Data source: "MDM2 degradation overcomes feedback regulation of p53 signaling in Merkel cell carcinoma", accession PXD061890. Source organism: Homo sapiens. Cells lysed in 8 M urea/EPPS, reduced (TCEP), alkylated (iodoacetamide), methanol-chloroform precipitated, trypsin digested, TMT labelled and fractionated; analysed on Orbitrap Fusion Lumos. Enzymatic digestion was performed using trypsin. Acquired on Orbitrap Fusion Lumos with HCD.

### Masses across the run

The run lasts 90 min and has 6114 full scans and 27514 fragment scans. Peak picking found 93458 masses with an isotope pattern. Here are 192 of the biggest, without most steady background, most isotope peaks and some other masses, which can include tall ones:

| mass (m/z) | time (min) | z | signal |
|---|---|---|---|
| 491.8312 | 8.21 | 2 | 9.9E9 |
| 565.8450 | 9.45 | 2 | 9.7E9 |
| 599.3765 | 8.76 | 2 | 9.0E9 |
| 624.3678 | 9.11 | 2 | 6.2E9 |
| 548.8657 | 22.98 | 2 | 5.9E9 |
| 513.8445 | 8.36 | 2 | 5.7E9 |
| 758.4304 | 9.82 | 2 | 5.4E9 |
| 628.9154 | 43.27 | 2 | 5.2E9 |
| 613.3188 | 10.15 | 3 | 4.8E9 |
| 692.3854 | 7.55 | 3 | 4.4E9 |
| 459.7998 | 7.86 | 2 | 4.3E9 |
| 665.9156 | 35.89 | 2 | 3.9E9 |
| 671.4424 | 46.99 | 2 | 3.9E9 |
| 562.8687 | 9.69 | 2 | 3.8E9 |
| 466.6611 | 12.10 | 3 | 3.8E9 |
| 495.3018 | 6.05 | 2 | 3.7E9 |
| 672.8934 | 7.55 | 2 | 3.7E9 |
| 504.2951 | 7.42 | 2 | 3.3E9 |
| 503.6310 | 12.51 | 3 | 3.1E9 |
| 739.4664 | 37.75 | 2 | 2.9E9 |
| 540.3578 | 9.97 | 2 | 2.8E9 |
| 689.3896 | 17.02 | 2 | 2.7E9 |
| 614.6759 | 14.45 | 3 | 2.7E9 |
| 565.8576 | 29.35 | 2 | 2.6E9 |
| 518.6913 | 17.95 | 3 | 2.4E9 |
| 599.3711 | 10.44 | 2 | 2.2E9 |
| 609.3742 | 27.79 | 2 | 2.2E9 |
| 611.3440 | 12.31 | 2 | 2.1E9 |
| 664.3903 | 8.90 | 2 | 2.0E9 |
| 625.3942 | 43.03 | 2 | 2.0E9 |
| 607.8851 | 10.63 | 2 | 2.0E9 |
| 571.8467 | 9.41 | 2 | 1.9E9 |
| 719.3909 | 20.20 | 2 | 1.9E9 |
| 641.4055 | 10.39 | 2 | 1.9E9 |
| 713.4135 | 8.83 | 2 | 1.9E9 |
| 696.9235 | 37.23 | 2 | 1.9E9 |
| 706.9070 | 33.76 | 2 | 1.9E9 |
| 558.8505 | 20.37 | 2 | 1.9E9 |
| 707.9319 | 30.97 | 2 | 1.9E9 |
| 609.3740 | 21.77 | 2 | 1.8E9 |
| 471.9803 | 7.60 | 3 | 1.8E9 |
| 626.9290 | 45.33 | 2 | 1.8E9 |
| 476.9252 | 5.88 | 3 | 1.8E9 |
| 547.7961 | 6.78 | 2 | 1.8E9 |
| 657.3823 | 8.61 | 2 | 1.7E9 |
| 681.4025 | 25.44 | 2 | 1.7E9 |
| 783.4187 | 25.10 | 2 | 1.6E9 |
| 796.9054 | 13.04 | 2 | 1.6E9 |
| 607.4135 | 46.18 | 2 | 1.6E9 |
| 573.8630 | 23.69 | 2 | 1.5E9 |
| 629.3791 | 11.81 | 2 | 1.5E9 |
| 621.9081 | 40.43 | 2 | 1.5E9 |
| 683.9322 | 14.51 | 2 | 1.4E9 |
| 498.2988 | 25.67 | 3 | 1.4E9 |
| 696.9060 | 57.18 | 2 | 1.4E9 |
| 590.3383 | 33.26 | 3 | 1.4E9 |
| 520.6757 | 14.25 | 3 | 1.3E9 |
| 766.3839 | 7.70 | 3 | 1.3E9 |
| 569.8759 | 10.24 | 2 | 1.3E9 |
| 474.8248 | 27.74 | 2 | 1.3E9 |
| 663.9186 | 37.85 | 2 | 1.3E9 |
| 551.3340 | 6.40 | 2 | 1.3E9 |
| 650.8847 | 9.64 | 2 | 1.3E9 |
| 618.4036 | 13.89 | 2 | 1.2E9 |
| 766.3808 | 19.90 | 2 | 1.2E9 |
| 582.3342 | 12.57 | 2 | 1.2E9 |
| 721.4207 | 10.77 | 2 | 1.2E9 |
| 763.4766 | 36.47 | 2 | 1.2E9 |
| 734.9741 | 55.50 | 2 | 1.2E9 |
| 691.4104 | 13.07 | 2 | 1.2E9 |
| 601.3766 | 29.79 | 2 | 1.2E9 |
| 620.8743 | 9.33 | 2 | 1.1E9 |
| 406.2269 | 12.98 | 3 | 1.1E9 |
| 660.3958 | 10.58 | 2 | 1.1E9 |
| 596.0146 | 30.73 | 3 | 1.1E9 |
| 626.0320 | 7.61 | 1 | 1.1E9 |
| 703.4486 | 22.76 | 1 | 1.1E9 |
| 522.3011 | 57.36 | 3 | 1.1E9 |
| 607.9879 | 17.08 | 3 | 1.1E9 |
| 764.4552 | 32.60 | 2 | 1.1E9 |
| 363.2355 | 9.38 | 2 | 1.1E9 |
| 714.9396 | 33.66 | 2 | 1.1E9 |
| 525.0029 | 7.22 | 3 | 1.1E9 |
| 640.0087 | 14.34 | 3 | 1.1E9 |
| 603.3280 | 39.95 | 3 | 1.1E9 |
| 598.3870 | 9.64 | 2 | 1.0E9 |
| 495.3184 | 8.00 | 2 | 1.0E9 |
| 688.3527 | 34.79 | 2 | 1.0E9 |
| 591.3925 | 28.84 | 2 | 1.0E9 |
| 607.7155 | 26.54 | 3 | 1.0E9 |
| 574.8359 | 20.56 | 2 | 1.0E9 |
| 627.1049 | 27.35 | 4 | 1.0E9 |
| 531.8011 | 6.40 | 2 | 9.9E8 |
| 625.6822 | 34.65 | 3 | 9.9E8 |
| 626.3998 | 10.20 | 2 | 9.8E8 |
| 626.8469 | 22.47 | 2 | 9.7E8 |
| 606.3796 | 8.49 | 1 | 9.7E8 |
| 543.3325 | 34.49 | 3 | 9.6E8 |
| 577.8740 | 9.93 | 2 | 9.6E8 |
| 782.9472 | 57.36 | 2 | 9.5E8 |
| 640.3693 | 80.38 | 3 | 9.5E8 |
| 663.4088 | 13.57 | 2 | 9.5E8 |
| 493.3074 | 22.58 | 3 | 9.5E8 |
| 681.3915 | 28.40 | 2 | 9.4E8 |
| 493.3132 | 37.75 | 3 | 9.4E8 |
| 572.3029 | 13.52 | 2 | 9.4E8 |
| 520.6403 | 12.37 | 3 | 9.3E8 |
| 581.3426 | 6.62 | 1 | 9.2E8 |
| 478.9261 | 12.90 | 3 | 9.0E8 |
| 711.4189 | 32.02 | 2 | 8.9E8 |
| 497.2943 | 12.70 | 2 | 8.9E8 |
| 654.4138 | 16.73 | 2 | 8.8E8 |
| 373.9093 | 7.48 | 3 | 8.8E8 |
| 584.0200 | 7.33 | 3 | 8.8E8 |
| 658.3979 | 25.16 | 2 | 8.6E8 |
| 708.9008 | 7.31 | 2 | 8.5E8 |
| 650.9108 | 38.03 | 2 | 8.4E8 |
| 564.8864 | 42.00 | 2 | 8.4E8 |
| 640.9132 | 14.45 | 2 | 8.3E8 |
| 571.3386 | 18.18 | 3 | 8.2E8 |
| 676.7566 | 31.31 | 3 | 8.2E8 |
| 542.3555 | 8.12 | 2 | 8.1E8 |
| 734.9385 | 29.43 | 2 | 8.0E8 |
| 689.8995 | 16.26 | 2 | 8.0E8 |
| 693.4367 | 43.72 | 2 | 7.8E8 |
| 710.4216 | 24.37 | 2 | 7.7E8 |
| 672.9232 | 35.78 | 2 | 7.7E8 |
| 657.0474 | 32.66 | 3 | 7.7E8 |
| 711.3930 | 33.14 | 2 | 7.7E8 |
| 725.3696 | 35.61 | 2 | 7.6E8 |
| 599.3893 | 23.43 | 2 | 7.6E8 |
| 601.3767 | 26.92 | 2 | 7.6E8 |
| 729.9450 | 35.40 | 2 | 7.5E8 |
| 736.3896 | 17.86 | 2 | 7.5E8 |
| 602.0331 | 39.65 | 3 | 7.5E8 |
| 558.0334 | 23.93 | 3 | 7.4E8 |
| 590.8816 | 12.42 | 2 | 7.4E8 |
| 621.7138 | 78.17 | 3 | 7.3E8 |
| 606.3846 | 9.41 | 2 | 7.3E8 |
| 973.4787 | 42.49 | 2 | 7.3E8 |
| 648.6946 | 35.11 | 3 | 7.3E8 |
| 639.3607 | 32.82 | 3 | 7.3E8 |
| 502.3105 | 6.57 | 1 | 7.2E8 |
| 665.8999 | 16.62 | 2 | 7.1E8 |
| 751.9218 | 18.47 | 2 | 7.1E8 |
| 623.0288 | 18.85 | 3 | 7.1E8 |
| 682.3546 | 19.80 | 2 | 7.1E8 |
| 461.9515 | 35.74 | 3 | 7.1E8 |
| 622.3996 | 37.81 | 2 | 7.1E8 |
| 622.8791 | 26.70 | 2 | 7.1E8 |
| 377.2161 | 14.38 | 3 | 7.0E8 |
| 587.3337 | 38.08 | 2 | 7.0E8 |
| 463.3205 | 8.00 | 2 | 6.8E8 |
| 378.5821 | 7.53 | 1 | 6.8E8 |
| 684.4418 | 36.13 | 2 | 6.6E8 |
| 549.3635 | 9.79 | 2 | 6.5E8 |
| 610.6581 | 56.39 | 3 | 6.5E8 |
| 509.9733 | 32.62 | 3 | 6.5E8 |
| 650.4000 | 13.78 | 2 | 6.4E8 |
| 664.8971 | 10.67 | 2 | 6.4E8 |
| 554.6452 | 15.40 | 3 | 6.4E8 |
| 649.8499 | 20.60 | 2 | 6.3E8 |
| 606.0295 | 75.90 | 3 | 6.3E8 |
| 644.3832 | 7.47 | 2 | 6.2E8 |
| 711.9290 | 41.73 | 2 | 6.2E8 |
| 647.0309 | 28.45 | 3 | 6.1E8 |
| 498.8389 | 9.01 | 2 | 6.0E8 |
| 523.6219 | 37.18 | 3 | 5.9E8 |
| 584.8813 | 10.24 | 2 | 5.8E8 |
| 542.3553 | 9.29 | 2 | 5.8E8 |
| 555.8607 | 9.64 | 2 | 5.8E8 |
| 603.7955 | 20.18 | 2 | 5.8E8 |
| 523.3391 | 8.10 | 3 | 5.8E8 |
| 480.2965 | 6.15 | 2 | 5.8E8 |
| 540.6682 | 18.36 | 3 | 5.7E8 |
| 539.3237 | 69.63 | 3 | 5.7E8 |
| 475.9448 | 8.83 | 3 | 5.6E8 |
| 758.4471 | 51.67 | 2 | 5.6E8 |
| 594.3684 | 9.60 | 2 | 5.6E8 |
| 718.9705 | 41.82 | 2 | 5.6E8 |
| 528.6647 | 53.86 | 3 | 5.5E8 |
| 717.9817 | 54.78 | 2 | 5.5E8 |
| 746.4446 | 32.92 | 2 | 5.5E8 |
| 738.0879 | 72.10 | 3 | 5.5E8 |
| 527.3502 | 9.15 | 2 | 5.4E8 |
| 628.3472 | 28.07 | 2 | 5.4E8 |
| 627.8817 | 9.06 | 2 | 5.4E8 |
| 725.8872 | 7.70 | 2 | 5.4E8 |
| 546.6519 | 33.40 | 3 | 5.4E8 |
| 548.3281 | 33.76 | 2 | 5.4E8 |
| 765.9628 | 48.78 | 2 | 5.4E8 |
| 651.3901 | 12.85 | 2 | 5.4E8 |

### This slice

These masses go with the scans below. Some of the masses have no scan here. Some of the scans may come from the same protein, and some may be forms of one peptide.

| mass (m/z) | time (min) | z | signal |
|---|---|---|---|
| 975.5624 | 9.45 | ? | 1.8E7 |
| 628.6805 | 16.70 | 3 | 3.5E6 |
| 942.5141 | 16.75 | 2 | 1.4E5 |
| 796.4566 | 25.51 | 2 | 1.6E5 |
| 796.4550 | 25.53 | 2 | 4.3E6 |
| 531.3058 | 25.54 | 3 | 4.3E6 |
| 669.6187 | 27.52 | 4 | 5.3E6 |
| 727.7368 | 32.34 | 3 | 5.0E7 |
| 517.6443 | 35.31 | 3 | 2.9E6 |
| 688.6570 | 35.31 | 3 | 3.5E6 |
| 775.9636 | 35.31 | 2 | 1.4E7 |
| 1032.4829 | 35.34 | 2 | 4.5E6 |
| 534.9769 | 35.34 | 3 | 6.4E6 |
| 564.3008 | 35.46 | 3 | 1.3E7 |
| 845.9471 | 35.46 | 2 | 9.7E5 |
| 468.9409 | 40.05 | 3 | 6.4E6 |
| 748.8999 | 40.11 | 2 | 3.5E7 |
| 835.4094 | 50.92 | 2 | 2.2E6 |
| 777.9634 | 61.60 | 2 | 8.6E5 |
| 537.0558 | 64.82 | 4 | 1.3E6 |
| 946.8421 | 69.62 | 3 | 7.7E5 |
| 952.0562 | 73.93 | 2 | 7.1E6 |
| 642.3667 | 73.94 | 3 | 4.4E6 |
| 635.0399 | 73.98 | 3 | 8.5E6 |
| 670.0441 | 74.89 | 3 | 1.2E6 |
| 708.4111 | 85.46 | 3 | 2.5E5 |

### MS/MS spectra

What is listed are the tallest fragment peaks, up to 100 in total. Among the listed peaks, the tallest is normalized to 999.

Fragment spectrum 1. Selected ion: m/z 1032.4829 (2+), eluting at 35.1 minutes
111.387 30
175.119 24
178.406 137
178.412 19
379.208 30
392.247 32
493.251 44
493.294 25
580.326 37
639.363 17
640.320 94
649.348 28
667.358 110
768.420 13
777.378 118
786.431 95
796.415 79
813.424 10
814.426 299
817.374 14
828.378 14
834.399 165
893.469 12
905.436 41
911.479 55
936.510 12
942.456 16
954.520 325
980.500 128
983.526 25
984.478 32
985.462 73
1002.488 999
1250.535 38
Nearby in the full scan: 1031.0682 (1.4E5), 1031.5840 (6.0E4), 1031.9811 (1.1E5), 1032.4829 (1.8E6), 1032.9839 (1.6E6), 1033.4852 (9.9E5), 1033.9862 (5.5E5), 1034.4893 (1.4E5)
Ions assigned: 175.12 is y(1) | 379.21 is y(3) | 493.25 is y(4) | 640.32 is y(5) | 777.38 is y(6) | 834.40 is y(7) | 905.44 is y(8) | 1002.49 is y(9) | 1250.54 is y(11) | 392.25 is b(1) | 493.29 is b(2) | 580.33 is b(3) | 667.36 is b(4) | 814.43 is b(5) | 911.48 is b(6) | 817.37 is y(7)-NH3 | 985.46 is y(9)-NH3 | 649.35 is b(4)-H2O | 796.42 is b(5)-H2O | 893.47 is b(6)-H2O | 639.36 is a(4) | 786.43 is a(5)
Best match: [TMTpro]-STSSFPC[Trioxidation]PAGHFNGFR, probability 0.90
From: Galectin-3-binding protein (LGALS3BP, Q08380)

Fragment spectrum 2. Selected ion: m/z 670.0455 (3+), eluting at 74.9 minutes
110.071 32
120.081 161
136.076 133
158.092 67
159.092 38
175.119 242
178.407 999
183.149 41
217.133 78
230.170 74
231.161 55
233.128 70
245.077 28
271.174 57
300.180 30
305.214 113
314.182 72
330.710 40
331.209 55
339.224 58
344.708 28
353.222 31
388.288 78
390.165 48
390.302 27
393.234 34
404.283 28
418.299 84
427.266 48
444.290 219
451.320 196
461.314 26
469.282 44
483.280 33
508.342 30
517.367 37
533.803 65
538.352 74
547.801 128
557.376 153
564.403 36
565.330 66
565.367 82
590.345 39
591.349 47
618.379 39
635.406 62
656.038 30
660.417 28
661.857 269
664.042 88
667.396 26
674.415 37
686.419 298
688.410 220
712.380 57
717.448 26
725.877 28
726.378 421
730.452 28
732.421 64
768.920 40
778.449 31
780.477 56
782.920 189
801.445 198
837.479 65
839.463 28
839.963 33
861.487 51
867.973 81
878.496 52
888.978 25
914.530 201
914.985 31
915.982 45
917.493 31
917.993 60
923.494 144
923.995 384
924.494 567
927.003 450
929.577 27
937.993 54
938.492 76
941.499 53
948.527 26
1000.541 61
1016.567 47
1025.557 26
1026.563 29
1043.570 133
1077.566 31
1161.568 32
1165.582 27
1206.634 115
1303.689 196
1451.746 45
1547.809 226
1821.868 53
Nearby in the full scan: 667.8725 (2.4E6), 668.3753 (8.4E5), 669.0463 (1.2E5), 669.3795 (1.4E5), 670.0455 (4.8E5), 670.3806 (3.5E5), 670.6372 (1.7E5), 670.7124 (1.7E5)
Ions assigned: 175.12 is y(1) | 331.21 is y(3) | 444.29 is y(4) | 557.38 is y(5) | 686.42 is y(6) | 801.45 is y(7) | 914.53 is y(8) | 1043.57 is y(9) | 1206.63 is y(10) | 1303.69 is y(11) | 725.88 is y(12)++ | 1547.81 is y(13) | 461.31 is b(1) | 231.16 is b(1)++ | 353.22 is b(3)++ | 483.28 is b(5)++ | 547.80 is b(6)++ | 661.86 is b(8)++ | 1451.75 is b(9) | 726.38 is b(9)++ | 782.92 is b(10)++ | 839.46 is b(11)++ | 867.97 is b(12)++ | 158.09 is y(1)-NH3 | 314.18 is y(3)-NH3 | 427.27 is y(4)-NH3 | 1025.56 is y(9)-H2O | 271.17 is b(2)-NH3++ | 688.41 is b(3)-NH3 | 344.71 is b(3)-NH3++ | 393.23 is b(4)-NH3++ | 948.53 is b(5)-NH3 | 1077.57 is b(6)-NH3 | 664.04 is precursor-H2O+++ | 245.08 is internal-DE | 390.17 is internal-PYE | 120.08 is Imm-F | 136.08 is Imm-Y | 305.21 is cleaved tag | 839.96 is b(11)++ 13C | 1026.56 is y(9)-H2O 13C
Best match: [TMTpro]-RPFPYEIDEILGVR, probability 0.99
From: Armadillo repeat-containing X-linked protein 2 (ARMCX2, Q7L311)

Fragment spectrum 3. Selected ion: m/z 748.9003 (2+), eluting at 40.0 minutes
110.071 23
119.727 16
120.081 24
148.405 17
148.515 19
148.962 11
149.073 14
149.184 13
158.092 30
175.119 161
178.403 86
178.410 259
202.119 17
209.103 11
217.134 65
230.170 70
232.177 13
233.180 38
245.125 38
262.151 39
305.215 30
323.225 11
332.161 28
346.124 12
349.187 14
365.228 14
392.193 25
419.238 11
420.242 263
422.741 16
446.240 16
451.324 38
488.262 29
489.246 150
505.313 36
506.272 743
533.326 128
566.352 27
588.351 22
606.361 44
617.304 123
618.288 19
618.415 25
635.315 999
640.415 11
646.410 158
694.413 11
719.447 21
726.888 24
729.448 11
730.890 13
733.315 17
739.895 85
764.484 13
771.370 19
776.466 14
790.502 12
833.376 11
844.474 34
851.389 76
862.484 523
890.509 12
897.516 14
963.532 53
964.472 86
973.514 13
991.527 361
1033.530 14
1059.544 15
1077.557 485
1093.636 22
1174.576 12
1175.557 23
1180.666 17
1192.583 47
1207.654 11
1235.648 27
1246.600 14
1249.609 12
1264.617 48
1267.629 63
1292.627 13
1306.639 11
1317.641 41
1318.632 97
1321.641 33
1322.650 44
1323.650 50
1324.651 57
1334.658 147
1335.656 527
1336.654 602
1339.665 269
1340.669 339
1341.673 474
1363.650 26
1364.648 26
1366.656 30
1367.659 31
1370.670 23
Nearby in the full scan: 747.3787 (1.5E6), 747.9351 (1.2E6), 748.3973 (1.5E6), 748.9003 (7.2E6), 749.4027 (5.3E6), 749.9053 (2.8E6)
Ions assigned: 175.12 is y(1) | 262.15 is y(2) | 506.27 is y(4) | 635.32 is y(5) | 851.39 is y(7) | 964.47 is y(8) | 1077.56 is y(9) | 420.24 is b(1) | 533.33 is b(2) | 646.41 is b(3) | 862.48 is b(5) | 991.53 is b(6) | 1235.65 is b(8) | 158.09 is y(1)-NH3 | 245.13 is y(2)-NH3 | 392.19 is y(3)-NH3 | 488.26 is y(4)-H2O | 489.25 is y(4)-NH3 | 617.30 is y(5)-H2O | 618.29 is y(5)-NH3 | 733.32 is y(6)-NH3 | 833.38 is y(7)-H2O | 1059.54 is y(9)-H2O | 729.45 is b(4)-H2O | 844.47 is b(5)-H2O | 973.51 is b(6)-H2O | 618.42 is a(3) | 963.53 is a(6) | 1207.65 is a(8) | 739.90 is precursor-H2O++ | 332.16 is internal-PFS | 346.12 is internal-TDE | 120.08 is Imm-F | 305.22 is cleaved tag
Best match: [TMTpro]-DLLTDEPFSR, probability 0.99
From: RING-type E3 ubiquitin-protein ligase PPIL2 (PPIL2, Q13356)

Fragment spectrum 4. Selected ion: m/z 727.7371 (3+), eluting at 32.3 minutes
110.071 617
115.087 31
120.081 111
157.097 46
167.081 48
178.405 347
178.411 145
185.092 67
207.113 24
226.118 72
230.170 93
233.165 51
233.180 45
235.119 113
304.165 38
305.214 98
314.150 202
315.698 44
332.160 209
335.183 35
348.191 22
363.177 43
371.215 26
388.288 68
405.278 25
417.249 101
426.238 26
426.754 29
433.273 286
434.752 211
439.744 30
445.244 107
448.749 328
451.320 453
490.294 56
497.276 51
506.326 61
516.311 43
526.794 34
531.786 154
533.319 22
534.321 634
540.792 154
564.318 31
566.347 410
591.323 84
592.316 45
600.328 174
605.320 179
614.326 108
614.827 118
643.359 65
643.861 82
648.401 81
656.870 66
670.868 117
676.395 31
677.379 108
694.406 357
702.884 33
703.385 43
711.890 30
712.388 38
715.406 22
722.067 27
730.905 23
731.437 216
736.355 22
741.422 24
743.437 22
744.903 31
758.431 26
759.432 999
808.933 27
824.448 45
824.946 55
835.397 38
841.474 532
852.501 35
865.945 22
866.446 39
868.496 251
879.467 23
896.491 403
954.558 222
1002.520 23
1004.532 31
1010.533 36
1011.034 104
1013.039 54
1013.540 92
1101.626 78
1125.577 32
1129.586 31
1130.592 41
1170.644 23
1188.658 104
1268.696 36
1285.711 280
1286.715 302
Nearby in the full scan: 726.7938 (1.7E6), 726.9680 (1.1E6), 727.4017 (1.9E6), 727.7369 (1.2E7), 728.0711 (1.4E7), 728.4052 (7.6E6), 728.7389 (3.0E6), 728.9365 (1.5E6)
Ions assigned: 451.32 is y(1) | 566.35 is y(2) | 694.41 is y(3) | 841.47 is y(4) | 954.56 is y(5) | 1101.63 is y(6) | 1188.66 is y(7) | 1285.71 is y(8) | 643.36 is y(8)++ | 711.89 is y(9)++ | 824.45 is y(11)++ | 433.27 is b(1) | 534.32 is b(2) | 759.43 is b(4) | 896.49 is b(5) | 448.75 is b(5)++ | 497.28 is b(6)++ | 540.79 is b(7)++ | 614.33 is b(8)++ | 670.87 is b(9)++ | 865.95 is b(12)++ | 676.40 is y(3)-H2O | 677.38 is y(3)-NH3 | 1170.64 is y(7)-H2O | 1268.70 is y(8)-NH3 | 702.88 is y(9)-H2O++ | 516.31 is b(2)-H2O | 741.42 is b(4)-H2O | 879.47 is b(5)-NH3 | 439.74 is b(5)-H2O++ | 531.79 is b(7)-H2O++ | 605.32 is b(8)-H2O++ | 405.28 is a(1) | 506.33 is a(2) | 731.44 is a(4) | 868.50 is a(5) | 722.07 is precursor-NH3+++ | 157.10 is internal-PS-CO | 167.08 is internal-PS-H2O | 185.09 is internal-PS | 226.12 is internal-PQ | 235.12 is internal-HP | 314.15 is internal-PSF-H2O | 332.16 is internal-PSF | 348.19 is internal-SFL | 363.18 is internal-PQH | 445.24 is internal-PSFL | 592.32 is internal-PSFLF | 110.07 is Imm-H | 120.08 is Imm-F | 305.21 is cleaved tag | 614.83 is b(8)++ 13C | 643.86 is y(8)++ 13C | 703.39 is y(9)-H2O++ 13C | 712.39 is y(9)++ 13C | 824.95 is y(11)++ 13C | 866.45 is b(12)++ 13C | 1286.72 is y(8) 13C
Best match: [TMTpro]-QTPQHPSFLFQDK[TMTpro], probability 0.99
From: Galectin-3-binding protein (LGALS3BP, Q08380)

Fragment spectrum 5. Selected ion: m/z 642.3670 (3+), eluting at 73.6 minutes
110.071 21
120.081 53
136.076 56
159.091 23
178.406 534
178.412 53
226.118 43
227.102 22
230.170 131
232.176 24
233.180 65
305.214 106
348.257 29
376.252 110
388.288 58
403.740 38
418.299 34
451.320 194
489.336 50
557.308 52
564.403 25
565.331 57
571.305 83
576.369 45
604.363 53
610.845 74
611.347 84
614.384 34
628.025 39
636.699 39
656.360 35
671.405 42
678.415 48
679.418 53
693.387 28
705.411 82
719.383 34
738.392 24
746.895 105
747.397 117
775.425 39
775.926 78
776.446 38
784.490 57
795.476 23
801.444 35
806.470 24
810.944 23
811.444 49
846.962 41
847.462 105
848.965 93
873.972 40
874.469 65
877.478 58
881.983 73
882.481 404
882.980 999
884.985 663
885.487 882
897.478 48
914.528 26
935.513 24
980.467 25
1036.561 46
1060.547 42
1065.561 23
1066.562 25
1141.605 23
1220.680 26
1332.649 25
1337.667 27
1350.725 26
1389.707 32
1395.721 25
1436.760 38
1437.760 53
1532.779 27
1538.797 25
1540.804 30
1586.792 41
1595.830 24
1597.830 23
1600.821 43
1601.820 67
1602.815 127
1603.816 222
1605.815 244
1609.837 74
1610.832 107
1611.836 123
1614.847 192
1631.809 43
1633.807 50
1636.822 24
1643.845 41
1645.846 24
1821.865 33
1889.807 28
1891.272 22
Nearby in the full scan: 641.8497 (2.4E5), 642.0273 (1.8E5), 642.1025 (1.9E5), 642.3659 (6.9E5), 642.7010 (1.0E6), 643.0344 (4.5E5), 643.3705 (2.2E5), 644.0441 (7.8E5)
Ions assigned: 451.32 is y(1) | 614.38 is y(2) | 671.41 is y(3) | 784.49 is y(4) | 935.51 is y(5) | 1036.56 is y(6) | 1220.68 is y(8) | 610.85 is y(8)++ | 1436.76 is y(10) | 775.43 is y(11)++ | 376.25 is b(1) | 489.34 is b(2) | 576.37 is b(3) | 705.41 is b(4) | 776.45 is b(5) | 1141.61 is b(8) | 348.26 is a(1) | 136.08 is Imm-Y | 305.21 is cleaved tag | 611.35 is y(8)++ 13C | 1437.76 is y(10) 13C
Best match: [TMTpro]-ALSEALTELGYK[TMTpro] + a sodium ion in place of a proton (+21.982 Da) (site open), probability 0.40
From: Serine hydroxymethyltransferase, cytosolic (SHMT1, P34896), if the peptide is right

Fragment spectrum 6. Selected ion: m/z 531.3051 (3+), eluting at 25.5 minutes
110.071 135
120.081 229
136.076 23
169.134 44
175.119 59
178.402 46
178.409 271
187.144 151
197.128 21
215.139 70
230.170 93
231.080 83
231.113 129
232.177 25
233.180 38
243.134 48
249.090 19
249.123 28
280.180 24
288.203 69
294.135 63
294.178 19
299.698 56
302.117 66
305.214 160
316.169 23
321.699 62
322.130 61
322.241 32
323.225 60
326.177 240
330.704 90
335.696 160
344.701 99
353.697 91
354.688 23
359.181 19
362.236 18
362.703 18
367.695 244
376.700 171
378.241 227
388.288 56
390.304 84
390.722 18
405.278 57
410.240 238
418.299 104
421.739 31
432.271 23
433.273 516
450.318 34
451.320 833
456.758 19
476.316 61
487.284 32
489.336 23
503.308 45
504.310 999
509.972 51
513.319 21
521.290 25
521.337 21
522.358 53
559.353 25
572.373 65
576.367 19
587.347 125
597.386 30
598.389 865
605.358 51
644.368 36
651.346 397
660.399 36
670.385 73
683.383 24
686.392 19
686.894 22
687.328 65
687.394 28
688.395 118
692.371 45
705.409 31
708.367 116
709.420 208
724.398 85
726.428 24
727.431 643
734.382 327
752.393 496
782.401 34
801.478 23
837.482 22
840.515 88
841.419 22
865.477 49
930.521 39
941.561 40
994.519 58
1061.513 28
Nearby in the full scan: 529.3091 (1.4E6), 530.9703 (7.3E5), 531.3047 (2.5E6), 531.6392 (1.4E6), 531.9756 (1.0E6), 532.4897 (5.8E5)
Ions assigned: 451.32 is y(1) | 598.39 is y(2) | 299.70 is y(2)++ | 727.43 is y(3) | 840.52 is y(4) | 941.56 is y(5) | 433.27 is b(1) | 504.31 is b(2) | 651.35 is b(3) | 752.39 is b(4) | 865.48 is b(5) | 994.52 is b(6) | 709.42 is y(3)-H2O | 487.28 is b(2)-NH3 | 587.35 is b(3)-CH4SO | 688.40 is b(4)-CH4SO | 734.38 is b(4)-H2O | 801.48 is b(5)-CH4SO | 930.52 is b(6)-CH4SO | 405.28 is a(1) | 476.32 is a(2) | 724.40 is a(4) | 837.48 is a(5) | 509.97 is precursor-CH4SO+++ | 187.14 is internal-TL-CO | 197.13 is internal-TL-H2O | 215.14 is internal-TL | 231.08 is internal-M[Oxidation]T-H2O | 243.13 is internal-LE | 249.09 is internal-M[Oxidation]T | 120.08 is Imm-F | 305.21 is cleaved tag
Best match: [TMTpro]-QAM[Oxidation]TLEFK[TMTpro], probability 0.99
From: Serine hydroxymethyltransferase, cytosolic (SHMT1, P34896)

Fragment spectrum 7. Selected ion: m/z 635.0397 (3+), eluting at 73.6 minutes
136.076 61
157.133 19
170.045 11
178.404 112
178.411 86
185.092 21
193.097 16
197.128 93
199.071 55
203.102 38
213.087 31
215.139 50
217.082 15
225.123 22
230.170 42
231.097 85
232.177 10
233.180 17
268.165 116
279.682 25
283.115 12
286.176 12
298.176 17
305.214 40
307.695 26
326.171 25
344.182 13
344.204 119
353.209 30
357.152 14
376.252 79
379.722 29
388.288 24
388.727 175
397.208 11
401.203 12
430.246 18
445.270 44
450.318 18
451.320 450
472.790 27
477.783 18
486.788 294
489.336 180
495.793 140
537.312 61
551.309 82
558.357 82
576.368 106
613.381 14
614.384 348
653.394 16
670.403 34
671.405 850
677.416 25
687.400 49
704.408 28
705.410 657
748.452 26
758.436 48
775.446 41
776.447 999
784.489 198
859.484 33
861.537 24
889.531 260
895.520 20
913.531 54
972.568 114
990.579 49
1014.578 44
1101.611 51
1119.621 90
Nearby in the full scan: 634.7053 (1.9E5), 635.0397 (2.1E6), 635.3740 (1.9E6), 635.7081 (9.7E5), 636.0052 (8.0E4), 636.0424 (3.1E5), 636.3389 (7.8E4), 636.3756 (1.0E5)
Ions assigned: 451.32 is y(1) | 614.38 is y(2) | 307.70 is y(2)++ | 671.41 is y(3) | 784.49 is y(4) | 913.53 is y(5) | 1014.58 is y(6) | 376.25 is b(1) | 489.34 is b(2) | 576.37 is b(3) | 705.41 is b(4) | 776.45 is b(5) | 889.53 is b(6) | 990.58 is b(7) | 1119.62 is b(8) | 653.39 is y(3)-H2O | 895.52 is y(5)-H2O | 558.36 is b(3)-H2O | 687.40 is b(4)-H2O | 758.44 is b(5)-H2O | 972.57 is b(7)-H2O | 1101.61 is b(8)-H2O | 677.42 is a(4) | 748.45 is a(5) | 861.54 is a(6) | 197.13 is internal-LT-H2O | 199.07 is internal-SE-H2O | 203.10 is internal-TE-CO | 213.09 is internal-TE-H2O | 215.14 is internal-LT | 217.08 is internal-SE | 231.10 is internal-TE | 268.17 is internal-ALT-H2O | 286.18 is internal-ALT | 326.17 is internal-LTE-H2O | 344.18 is internal-LTE | 401.20 is internal-LSEA | 136.08 is Imm-Y | 305.21 is cleaved tag
Best match: [TMTpro]-ALSEALTELGYK[TMTpro], probability 0.99
From: Serine hydroxymethyltransferase, cytosolic (SHMT1, P34896)

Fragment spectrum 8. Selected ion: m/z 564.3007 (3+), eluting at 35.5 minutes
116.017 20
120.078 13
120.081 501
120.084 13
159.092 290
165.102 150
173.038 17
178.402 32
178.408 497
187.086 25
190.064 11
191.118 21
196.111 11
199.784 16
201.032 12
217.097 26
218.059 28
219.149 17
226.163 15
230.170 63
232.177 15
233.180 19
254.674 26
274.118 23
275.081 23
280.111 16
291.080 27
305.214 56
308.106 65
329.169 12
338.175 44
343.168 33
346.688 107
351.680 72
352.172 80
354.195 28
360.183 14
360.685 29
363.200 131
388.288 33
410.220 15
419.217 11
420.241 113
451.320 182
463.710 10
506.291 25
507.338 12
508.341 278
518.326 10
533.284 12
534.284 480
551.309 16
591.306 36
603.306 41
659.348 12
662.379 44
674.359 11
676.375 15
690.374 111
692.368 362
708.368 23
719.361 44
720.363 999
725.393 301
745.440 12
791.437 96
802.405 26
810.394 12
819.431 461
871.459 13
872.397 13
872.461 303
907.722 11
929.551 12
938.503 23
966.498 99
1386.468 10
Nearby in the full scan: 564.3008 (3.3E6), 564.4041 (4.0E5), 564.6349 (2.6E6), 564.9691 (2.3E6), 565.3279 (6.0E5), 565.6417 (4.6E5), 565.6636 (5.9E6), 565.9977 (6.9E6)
Ions assigned: 451.32 is y(1) | 226.16 is y(1)++ | 508.34 is y(2) | 254.67 is y(2)++ | 725.39 is y(4) | 363.20 is y(4)++ | 872.46 is y(5) | 420.24 is b(1) | 534.28 is b(2) | 720.36 is b(3) | 819.43 is b(4) | 966.50 is b(5) | 708.37 is y(4)-NH3 | 802.41 is b(4)-NH3 | 506.29 is a(2) | 692.37 is a(3) | 791.44 is a(4) | 938.50 is a(5) | 190.06 is internal-C[Carbamidomethyl]G-CO | 218.06 is internal-C[Carbamidomethyl]G | 275.08 is internal-C[Carbamidomethyl]GG | 280.11 is internal-FC[Carbamidomethyl]-CO | 308.11 is internal-FC[Carbamidomethyl] | 120.08 is Imm-F | 159.09 is Imm-W | 305.21 is cleaved tag
Best match: [TMTpro]-DNWVFC[Carbamidomethyl]GGK[TMTpro], probability 0.99
From: Protein FAM3C (FAM3C, Q92520)

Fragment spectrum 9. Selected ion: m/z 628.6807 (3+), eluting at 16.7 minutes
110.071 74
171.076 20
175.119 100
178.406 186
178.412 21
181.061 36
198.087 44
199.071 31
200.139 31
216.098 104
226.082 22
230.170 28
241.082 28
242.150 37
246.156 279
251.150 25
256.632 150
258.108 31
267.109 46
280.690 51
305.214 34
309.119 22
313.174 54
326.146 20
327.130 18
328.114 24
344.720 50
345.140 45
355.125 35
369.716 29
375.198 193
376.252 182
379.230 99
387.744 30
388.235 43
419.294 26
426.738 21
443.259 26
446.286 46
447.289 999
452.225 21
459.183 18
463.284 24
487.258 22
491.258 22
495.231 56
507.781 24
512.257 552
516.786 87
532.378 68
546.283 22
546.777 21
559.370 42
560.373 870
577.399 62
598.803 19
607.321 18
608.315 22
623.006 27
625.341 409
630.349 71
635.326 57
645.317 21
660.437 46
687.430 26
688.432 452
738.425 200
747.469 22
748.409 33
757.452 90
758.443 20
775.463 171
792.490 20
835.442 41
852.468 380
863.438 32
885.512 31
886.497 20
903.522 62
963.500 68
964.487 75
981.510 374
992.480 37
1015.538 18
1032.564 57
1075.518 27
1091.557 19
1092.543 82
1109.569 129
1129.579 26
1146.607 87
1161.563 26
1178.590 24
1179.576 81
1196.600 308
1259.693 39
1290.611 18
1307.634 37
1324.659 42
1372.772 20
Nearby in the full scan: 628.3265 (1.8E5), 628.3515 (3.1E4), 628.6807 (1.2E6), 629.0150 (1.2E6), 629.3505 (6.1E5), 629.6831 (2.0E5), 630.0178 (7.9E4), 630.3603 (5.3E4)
Ions assigned: 175.12 is y(1) | 246.16 is y(2) | 375.20 is y(3) | 512.26 is y(4) | 256.63 is y(4)++ | 625.34 is y(5) | 313.17 is y(5)++ | 738.43 is y(6) | 369.72 is y(6)++ | 852.47 is y(7) | 426.74 is y(7)++ | 981.51 is y(8) | 491.26 is y(8)++ | 1109.57 is y(9) | 1196.60 is y(10) | 598.80 is y(10)++ | 1324.66 is y(11) | 376.25 is b(1) | 447.29 is b(2) | 560.37 is b(3) | 688.43 is b(4) | 775.46 is b(5) | 903.52 is b(6) | 1032.56 is b(7) | 1146.61 is b(8) | 1259.69 is b(9) | 1372.77 is b(10) | 495.23 is y(4)-NH3 | 608.32 is y(5)-NH3 | 835.44 is y(7)-NH3 | 963.50 is y(8)-H2O | 964.49 is y(8)-NH3 | 1091.56 is y(9)-H2O | 1092.54 is y(9)-NH3 | 546.28 is y(9)-H2O++ | 546.78 is y(9)-NH3++ | 1178.59 is y(10)-H2O | 1179.58 is y(10)-NH3 | 1307.63 is y(11)-NH3 | 757.45 is b(5)-H2O | 758.44 is b(5)-NH3 | 885.51 is b(6)-H2O | 886.50 is b(6)-NH3 | 1015.54 is b(7)-NH3 | 1129.58 is b(8)-NH3 | 419.29 is a(2) | 532.38 is a(3) | 660.44 is a(4) | 747.47 is a(5) | 623.01 is precursor-NH3+++ | 198.09 is internal-QS-H2O | 216.10 is internal-QS | 242.15 is internal-LQ | 251.15 is internal-IH | 258.11 is internal-QE | 267.11 is internal-HE | 327.13 is internal-SQE-H2O | 345.14 is internal-SQE | 459.18 is internal-SQEN | 110.07 is Imm-H | 305.21 is cleaved tag
Best match: [TMTpro]-AALQSQENLIHEAR, probability 0.99
From: Centrosomal protein of 63 kDa (CEP63, Q96MT8)

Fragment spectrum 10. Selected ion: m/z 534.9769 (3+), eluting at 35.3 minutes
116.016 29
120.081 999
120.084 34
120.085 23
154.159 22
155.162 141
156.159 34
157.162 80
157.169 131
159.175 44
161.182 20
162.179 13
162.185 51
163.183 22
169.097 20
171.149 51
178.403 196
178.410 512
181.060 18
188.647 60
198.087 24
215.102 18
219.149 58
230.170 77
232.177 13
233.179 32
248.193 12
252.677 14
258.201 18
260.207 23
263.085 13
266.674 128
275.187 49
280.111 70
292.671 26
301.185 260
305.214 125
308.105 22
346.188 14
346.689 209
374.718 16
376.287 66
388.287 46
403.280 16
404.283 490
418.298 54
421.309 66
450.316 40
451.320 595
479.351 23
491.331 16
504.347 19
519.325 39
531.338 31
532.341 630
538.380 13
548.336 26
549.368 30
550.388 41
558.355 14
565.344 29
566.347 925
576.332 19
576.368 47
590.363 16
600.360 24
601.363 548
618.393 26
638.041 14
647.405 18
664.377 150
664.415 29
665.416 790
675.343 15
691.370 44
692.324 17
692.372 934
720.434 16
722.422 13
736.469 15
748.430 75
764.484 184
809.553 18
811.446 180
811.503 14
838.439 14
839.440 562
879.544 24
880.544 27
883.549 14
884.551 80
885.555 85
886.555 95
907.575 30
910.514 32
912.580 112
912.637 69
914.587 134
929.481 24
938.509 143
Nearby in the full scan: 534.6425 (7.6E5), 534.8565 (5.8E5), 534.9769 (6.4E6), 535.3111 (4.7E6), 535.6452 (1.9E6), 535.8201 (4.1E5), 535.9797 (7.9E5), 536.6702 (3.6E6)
Ions assigned: 451.32 is y(1) | 566.35 is y(2) | 665.42 is y(3) | 764.48 is y(4) | 404.28 is b(1) | 532.34 is b(2) | 692.37 is b(3) | 839.44 is b(4) | 938.51 is b(5) | 548.34 is y(2)-H2O | 647.41 is y(3)-H2O | 675.34 is b(3)-NH3 | 376.29 is a(1) | 504.35 is a(2) | 664.38 is a(3) | 811.45 is a(4) | 910.51 is a(5) | 215.10 is internal-VD | 280.11 is internal-C[Carbamidomethyl]F-CO | 308.11 is internal-C[Carbamidomethyl]F | 120.08 is Imm-F | 305.21 is cleaved tag
Best match: [TMTpro]-VQC[Carbamidomethyl]FVVDK[TMTpro], probability 0.99
From: Rab proteins geranylgeranyltransferase component A 2 (CHML, P26374)

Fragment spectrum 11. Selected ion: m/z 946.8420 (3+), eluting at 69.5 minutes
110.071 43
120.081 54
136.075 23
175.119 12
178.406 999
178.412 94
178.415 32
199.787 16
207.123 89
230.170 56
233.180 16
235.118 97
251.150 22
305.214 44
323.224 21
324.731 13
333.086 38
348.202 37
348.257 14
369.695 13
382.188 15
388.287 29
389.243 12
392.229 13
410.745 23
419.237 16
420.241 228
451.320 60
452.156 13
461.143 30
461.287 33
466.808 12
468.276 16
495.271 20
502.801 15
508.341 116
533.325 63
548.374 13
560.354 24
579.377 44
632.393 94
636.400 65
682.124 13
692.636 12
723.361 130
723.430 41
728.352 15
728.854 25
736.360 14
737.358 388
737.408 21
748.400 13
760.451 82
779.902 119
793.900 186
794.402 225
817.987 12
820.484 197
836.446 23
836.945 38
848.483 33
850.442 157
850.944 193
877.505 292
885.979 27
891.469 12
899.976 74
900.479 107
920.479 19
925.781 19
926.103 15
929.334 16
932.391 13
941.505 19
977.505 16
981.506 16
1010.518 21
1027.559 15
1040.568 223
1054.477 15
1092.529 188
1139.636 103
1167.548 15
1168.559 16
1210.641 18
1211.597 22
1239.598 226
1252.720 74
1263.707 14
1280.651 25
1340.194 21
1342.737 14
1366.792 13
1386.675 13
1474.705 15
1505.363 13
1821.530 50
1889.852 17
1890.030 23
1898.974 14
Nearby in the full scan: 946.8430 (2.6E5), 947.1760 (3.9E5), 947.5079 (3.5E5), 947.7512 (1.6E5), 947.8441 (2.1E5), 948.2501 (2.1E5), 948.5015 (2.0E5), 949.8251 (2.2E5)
Ions assigned: 451.32 is y(1) | 508.34 is y(2) | 579.38 is y(3) | 636.40 is y(4) | 723.43 is y(5) | 820.48 is y(6) | 410.75 is y(6)++ | 877.51 is y(7) | 1040.57 is y(8) | 1139.64 is y(9) | 1252.72 is y(10) | 420.24 is b(1) | 533.33 is b(2) | 632.39 is b(3) | 760.45 is b(4) | 920.48 is b(5) | 977.51 is b(6) | 1092.53 is b(7) | 1239.60 is b(8) | 737.36 is b(10)++ | 793.90 is b(11)++ | 850.44 is b(12)++ | 899.98 is b(13)++ | 981.51 is b(14)++ | 728.35 is b(10)-H2O++ | 891.47 is b(13)-NH3++ | 1211.60 is a(8) | 207.12 is internal-PH-CO | 235.12 is internal-PH | 251.15 is internal-HL | 333.09 is internal-C[Carbamidomethyl]GD | 348.20 is internal-PHL | 382.19 is internal-FPH | 461.14 is internal-QC[Carbamidomethyl]GD | 461.29 is internal-PHLL | 495.27 is internal-FPHL | 560.35 is internal-PHLLV | 110.07 is Imm-H | 120.08 is Imm-F | 136.08 is Imm-Y | 305.21 is cleaved tag | 728.85 is b(10)-H2O++ 13C | 794.40 is b(11)++ 13C | 850.94 is b(12)++ 13C | 900.48 is b(13)++ 13C
Best match: [TMTpro]-N[Deamidated]LVQC[Carbamidomethyl]GDFPHLLVYGPSGAGK[TMTpro], probability 0.99
From: Replication factor C subunit 3 (RFC3, P40938)

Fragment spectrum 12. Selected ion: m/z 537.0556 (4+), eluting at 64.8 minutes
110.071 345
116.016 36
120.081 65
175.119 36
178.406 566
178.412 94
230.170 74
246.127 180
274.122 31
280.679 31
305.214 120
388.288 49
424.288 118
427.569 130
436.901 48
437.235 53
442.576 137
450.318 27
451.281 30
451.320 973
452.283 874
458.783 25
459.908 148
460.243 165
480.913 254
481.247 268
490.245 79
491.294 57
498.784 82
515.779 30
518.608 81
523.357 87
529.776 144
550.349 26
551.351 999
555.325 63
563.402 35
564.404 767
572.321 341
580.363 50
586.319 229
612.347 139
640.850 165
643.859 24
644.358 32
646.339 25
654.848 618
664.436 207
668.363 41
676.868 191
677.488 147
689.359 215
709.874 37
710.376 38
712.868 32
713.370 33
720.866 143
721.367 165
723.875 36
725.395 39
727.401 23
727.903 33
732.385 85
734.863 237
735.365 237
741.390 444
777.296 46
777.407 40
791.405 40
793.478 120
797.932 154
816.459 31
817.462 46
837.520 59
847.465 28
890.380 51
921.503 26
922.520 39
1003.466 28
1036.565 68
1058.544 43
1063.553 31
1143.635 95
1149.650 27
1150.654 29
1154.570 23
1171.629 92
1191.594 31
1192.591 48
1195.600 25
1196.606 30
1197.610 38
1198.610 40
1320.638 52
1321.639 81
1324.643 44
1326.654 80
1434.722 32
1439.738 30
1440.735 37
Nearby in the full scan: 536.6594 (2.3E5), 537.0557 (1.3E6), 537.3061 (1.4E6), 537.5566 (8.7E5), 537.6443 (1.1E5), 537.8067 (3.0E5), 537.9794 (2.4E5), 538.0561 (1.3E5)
Ions assigned: none made
Best match: no peptide assigned

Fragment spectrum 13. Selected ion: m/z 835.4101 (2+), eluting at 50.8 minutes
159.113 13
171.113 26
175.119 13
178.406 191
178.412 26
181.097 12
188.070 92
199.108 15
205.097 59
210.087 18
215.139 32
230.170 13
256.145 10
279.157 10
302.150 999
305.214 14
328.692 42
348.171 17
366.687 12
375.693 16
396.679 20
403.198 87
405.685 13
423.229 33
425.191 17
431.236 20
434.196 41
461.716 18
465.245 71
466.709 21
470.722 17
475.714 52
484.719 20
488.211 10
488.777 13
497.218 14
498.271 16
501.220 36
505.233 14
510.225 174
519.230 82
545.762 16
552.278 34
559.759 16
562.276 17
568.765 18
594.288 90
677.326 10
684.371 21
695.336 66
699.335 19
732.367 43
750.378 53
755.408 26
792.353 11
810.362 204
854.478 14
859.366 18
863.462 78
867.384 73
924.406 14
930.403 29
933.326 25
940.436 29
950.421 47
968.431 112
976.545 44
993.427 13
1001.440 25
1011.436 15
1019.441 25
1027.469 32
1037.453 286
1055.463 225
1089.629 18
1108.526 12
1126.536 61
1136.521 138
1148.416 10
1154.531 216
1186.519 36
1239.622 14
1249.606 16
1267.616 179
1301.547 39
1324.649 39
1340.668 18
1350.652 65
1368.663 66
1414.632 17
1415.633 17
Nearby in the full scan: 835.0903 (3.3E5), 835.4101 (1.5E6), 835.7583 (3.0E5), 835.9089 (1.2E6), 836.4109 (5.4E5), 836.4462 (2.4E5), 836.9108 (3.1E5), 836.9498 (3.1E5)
Ions assigned: 205.10 is y(1) | 302.15 is y(2) | 403.20 is y(3) | 465.25 is b(1) | 594.29 is b(2) | 695.34 is b(3) | 810.36 is b(4) | 867.38 is b(5) | 968.43 is b(6) | 1055.46 is b(7) | 1154.53 is b(8) | 1267.62 is b(9) | 1368.66 is b(10) | 498.27 is y(4)-H2O | 684.37 is y(6)-H2O | 677.33 is b(3)-H2O | 792.35 is b(4)-H2O | 950.42 is b(6)-H2O | 1037.45 is b(7)-H2O | 1136.52 is b(8)-H2O | 1249.61 is b(9)-H2O | 1350.65 is b(10)-H2O | 940.44 is a(6) | 1027.47 is a(7) | 1126.54 is a(8) | 1239.62 is a(9) | 1340.67 is a(10) | 171.11 is internal-TP-CO | 181.10 is internal-TP-H2O | 199.11 is internal-TP | 215.14 is internal-LT | 305.21 is cleaved tag
Best match: [TMTpro]-C[Carbamidomethyl]ETDGTSVLTPW, probability 0.99
From: Nuclear cap-binding protein subunit 1 (NCBP1, Q09161)

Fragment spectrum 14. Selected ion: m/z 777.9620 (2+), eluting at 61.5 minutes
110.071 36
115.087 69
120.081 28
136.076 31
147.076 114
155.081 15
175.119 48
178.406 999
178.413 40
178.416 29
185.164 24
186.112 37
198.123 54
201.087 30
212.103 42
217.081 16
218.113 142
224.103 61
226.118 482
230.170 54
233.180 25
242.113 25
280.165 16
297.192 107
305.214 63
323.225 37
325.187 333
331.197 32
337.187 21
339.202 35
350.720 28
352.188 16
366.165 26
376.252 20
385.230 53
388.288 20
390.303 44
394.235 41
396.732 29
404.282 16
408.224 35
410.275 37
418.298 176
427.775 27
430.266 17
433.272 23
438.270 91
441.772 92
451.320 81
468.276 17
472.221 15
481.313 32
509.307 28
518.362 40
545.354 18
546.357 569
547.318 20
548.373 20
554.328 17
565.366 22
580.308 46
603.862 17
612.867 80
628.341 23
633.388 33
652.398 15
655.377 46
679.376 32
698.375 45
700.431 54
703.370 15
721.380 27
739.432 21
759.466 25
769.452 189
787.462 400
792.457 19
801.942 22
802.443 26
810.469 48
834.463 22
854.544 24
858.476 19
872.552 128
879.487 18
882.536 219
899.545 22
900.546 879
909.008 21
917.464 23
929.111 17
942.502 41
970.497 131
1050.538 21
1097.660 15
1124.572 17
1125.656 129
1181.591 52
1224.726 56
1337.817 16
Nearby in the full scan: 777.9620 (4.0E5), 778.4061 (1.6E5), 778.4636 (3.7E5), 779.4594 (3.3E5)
Ions assigned: 147.08 is y(1) | 218.11 is y(2) | 331.20 is y(3) | 430.27 is y(4) | 655.38 is y(6) | 418.30 is b(1) | 546.36 is b(2) | 700.43 is b(4) | 787.46 is b(5) | 900.55 is b(6) | 1125.66 is b(8) | 1224.73 is b(9) | 1337.82 is b(10) | 201.09 is y(2)-NH3 | 882.54 is b(6)-H2O | 390.30 is a(1) | 518.36 is a(2) | 759.47 is a(5) | 872.55 is a(6) | 1097.66 is a(8) | 769.45 is precursor-NH3++ | 155.08 is internal-PG | 198.12 is internal-QP-CO | 224.10 is internal-PGS-H2O | 226.12 is internal-QP | 242.11 is internal-PGS | 325.19 is internal-PQV | 339.20 is internal-LPQ | 438.27 is internal-LPQV | 509.31 is internal-PQVLA | 580.31 is internal-PGSLPQ | 305.21 is cleaved tag
Best match: [TMTpro]-LQPGSLPQVLAQ, probability 0.99
From: Nuclear cap-binding protein subunit 1 (NCBP1, Q09161)

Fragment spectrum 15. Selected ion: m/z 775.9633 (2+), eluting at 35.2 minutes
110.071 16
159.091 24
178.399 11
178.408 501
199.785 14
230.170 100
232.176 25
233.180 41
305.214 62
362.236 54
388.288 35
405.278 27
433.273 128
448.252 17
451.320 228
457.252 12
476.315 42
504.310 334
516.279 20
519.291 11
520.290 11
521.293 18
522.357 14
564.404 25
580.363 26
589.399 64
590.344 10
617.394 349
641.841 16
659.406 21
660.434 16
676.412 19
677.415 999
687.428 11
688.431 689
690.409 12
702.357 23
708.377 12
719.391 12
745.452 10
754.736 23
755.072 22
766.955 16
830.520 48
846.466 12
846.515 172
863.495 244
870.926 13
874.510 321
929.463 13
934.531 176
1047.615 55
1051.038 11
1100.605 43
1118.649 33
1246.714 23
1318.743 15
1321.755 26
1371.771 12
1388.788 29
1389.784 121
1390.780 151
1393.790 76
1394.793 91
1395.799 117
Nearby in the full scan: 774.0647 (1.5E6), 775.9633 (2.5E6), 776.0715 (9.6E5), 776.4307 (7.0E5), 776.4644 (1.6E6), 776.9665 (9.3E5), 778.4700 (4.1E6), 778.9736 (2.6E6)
Ions assigned: 451.32 is y(1) | 580.36 is y(2) | 677.42 is y(3) | 863.50 is y(4) | 934.53 is y(5) | 1047.62 is y(6) | 1118.65 is y(7) | 362.24 is b(1) | 433.27 is b(2) | 504.31 is b(3) | 617.39 is b(4) | 688.43 is b(5) | 874.51 is b(6) | 1100.61 is b(8) | 659.41 is y(3)-H2O | 846.47 is y(4)-NH3 | 405.28 is a(2) | 476.32 is a(3) | 589.40 is a(4) | 660.43 is a(5) | 846.52 is a(6) | 766.96 is precursor-H2O++ | 159.09 is Imm-W | 305.21 is cleaved tag
Best match: [TMTpro]-GAAIAWPEK[TMTpro], probability 0.99
From: Calmodulin-regulated spectrin-associated protein 1 (CAMSAP1, Q5T5Y3)

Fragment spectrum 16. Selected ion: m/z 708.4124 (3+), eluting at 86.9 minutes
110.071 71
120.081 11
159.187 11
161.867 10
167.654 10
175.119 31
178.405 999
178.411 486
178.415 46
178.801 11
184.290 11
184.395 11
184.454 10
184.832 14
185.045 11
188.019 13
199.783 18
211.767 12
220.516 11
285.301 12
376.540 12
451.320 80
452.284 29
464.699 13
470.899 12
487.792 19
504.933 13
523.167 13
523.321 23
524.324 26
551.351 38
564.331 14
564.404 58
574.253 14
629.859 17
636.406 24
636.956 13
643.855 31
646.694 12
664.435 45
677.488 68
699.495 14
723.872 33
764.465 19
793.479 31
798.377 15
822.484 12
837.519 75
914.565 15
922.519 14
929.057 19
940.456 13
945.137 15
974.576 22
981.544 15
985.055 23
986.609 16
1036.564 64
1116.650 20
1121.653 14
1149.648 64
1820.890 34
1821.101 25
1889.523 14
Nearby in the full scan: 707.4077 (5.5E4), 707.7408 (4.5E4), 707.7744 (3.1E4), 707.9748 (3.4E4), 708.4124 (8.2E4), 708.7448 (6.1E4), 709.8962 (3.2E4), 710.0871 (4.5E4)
Ions assigned: 451.32 is y(1) | 564.40 is y(2) | 677.49 is y(3) | 837.52 is y(4) | 974.58 is y(5) | 487.79 is y(5)++ | 452.28 is b(1) | 551.35 is b(2) | 664.44 is b(3) | 793.48 is b(4) | 922.52 is b(5) | 1036.56 is b(6) | 1149.65 is b(7) | 643.86 is b(8)++ | 723.87 is b(9)++ | 1121.65 is a(7) | 110.07 is Imm-H | 120.08 is Imm-F
Best match: [TMTpro]-FVIEENLHC[Carbamidomethyl]IIK[TMTpro], probability 0.99
From: Nuclear cap-binding protein subunit 1 (NCBP1, Q09161)

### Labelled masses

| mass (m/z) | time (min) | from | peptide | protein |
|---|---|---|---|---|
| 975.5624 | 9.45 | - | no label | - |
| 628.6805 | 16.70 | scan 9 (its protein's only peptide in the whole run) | [TMTpro]-AALQSQENLIHEAR | CEP63 (rests on one peptide) |
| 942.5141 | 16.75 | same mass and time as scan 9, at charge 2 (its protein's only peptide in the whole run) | [TMTpro]-AALQSQENLIHEAR | CEP63 (rests on one peptide) |
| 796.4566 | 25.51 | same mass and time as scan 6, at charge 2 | [TMTpro]-QAM[Oxidation]TLEFK[TMTpro] | SHMT1 |
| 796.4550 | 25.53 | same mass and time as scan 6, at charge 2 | [TMTpro]-QAM[Oxidation]TLEFK[TMTpro] | SHMT1 |
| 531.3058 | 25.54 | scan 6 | [TMTpro]-QAM[Oxidation]TLEFK[TMTpro] | SHMT1 |
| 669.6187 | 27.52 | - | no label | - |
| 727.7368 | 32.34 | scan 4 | [TMTpro]-QTPQHPSFLFQDK[TMTpro] | LGALS3BP |
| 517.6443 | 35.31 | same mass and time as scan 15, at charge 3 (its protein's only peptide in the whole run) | [TMTpro]-GAAIAWPEK[TMTpro] | CAMSAP1 (rests on one peptide) |
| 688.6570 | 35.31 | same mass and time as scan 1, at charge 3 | [TMTpro]-STSSFPC[Trioxidation]PAGHFNGFR | LGALS3BP |
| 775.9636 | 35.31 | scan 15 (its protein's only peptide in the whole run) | [TMTpro]-GAAIAWPEK[TMTpro] | CAMSAP1 (rests on one peptide) |
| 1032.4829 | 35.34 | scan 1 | [TMTpro]-STSSFPC[Trioxidation]PAGHFNGFR | LGALS3BP |
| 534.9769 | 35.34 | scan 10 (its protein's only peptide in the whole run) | [TMTpro]-VQC[Carbamidomethyl]FVVDK[TMTpro] | CHML (rests on one peptide) |
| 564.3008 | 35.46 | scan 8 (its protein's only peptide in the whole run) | [TMTpro]-DNWVFC[Carbamidomethyl]GGK[TMTpro] | FAM3C (rests on one peptide) |
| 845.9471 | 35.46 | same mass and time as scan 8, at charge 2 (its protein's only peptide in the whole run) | [TMTpro]-DNWVFC[Carbamidomethyl]GGK[TMTpro] | FAM3C (rests on one peptide) |
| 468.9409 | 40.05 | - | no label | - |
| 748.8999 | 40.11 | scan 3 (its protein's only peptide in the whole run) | [TMTpro]-DLLTDEPFSR | PPIL2 (rests on one peptide) |
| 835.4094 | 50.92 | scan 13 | [TMTpro]-C[Carbamidomethyl]ETDGTSVLTPW | NCBP1 |
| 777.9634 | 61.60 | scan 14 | [TMTpro]-LQPGSLPQVLAQ | NCBP1 |
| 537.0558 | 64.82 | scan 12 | no label | - |
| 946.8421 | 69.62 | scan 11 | [TMTpro]-N[Deamidated]LVQC[Carbamidomethyl]GDFPHLLVYGPSGAGK[TMTpro] | RFC3 |
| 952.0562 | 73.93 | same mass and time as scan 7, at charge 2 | [TMTpro]-ALSEALTELGYK[TMTpro] | SHMT1 |
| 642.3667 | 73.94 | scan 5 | [TMTpro]-ALSEALTELGYK[TMTpro] + a sodium ion in place of a proton (+21.982 Da) (site open) (only a guess) | SHMT1, if the peptide is right |
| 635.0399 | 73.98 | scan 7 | [TMTpro]-ALSEALTELGYK[TMTpro] | SHMT1 |
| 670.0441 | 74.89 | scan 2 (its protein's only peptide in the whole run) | [TMTpro]-RPFPYEIDEILGVR | ARMCX2 (rests on one peptide) |
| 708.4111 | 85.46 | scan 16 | [TMTpro]-FVIEENLHC[Carbamidomethyl]IIK[TMTpro] | NCBP1 |

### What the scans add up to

- Scans 1 and 4: 2 peptides of Galectin-3-binding protein (LGALS3BP, Q08380). These scans cover residues 462-474 and 555-570 of its 585 residues.
- Scans 6 and 7: 2 peptides of Serine hydroxymethyltransferase, cytosolic (SHMT1, P34896). These scans cover residues 318-325 and 337-348 of its 483 residues. Scan 5 may belong here too.
- Scans 13, 14 and 16: 3 peptides of Nuclear cap-binding protein subunit 1 (NCBP1, Q09161). These scans cover residues 312-323, 382-393 and 728-739 of its 790 residues.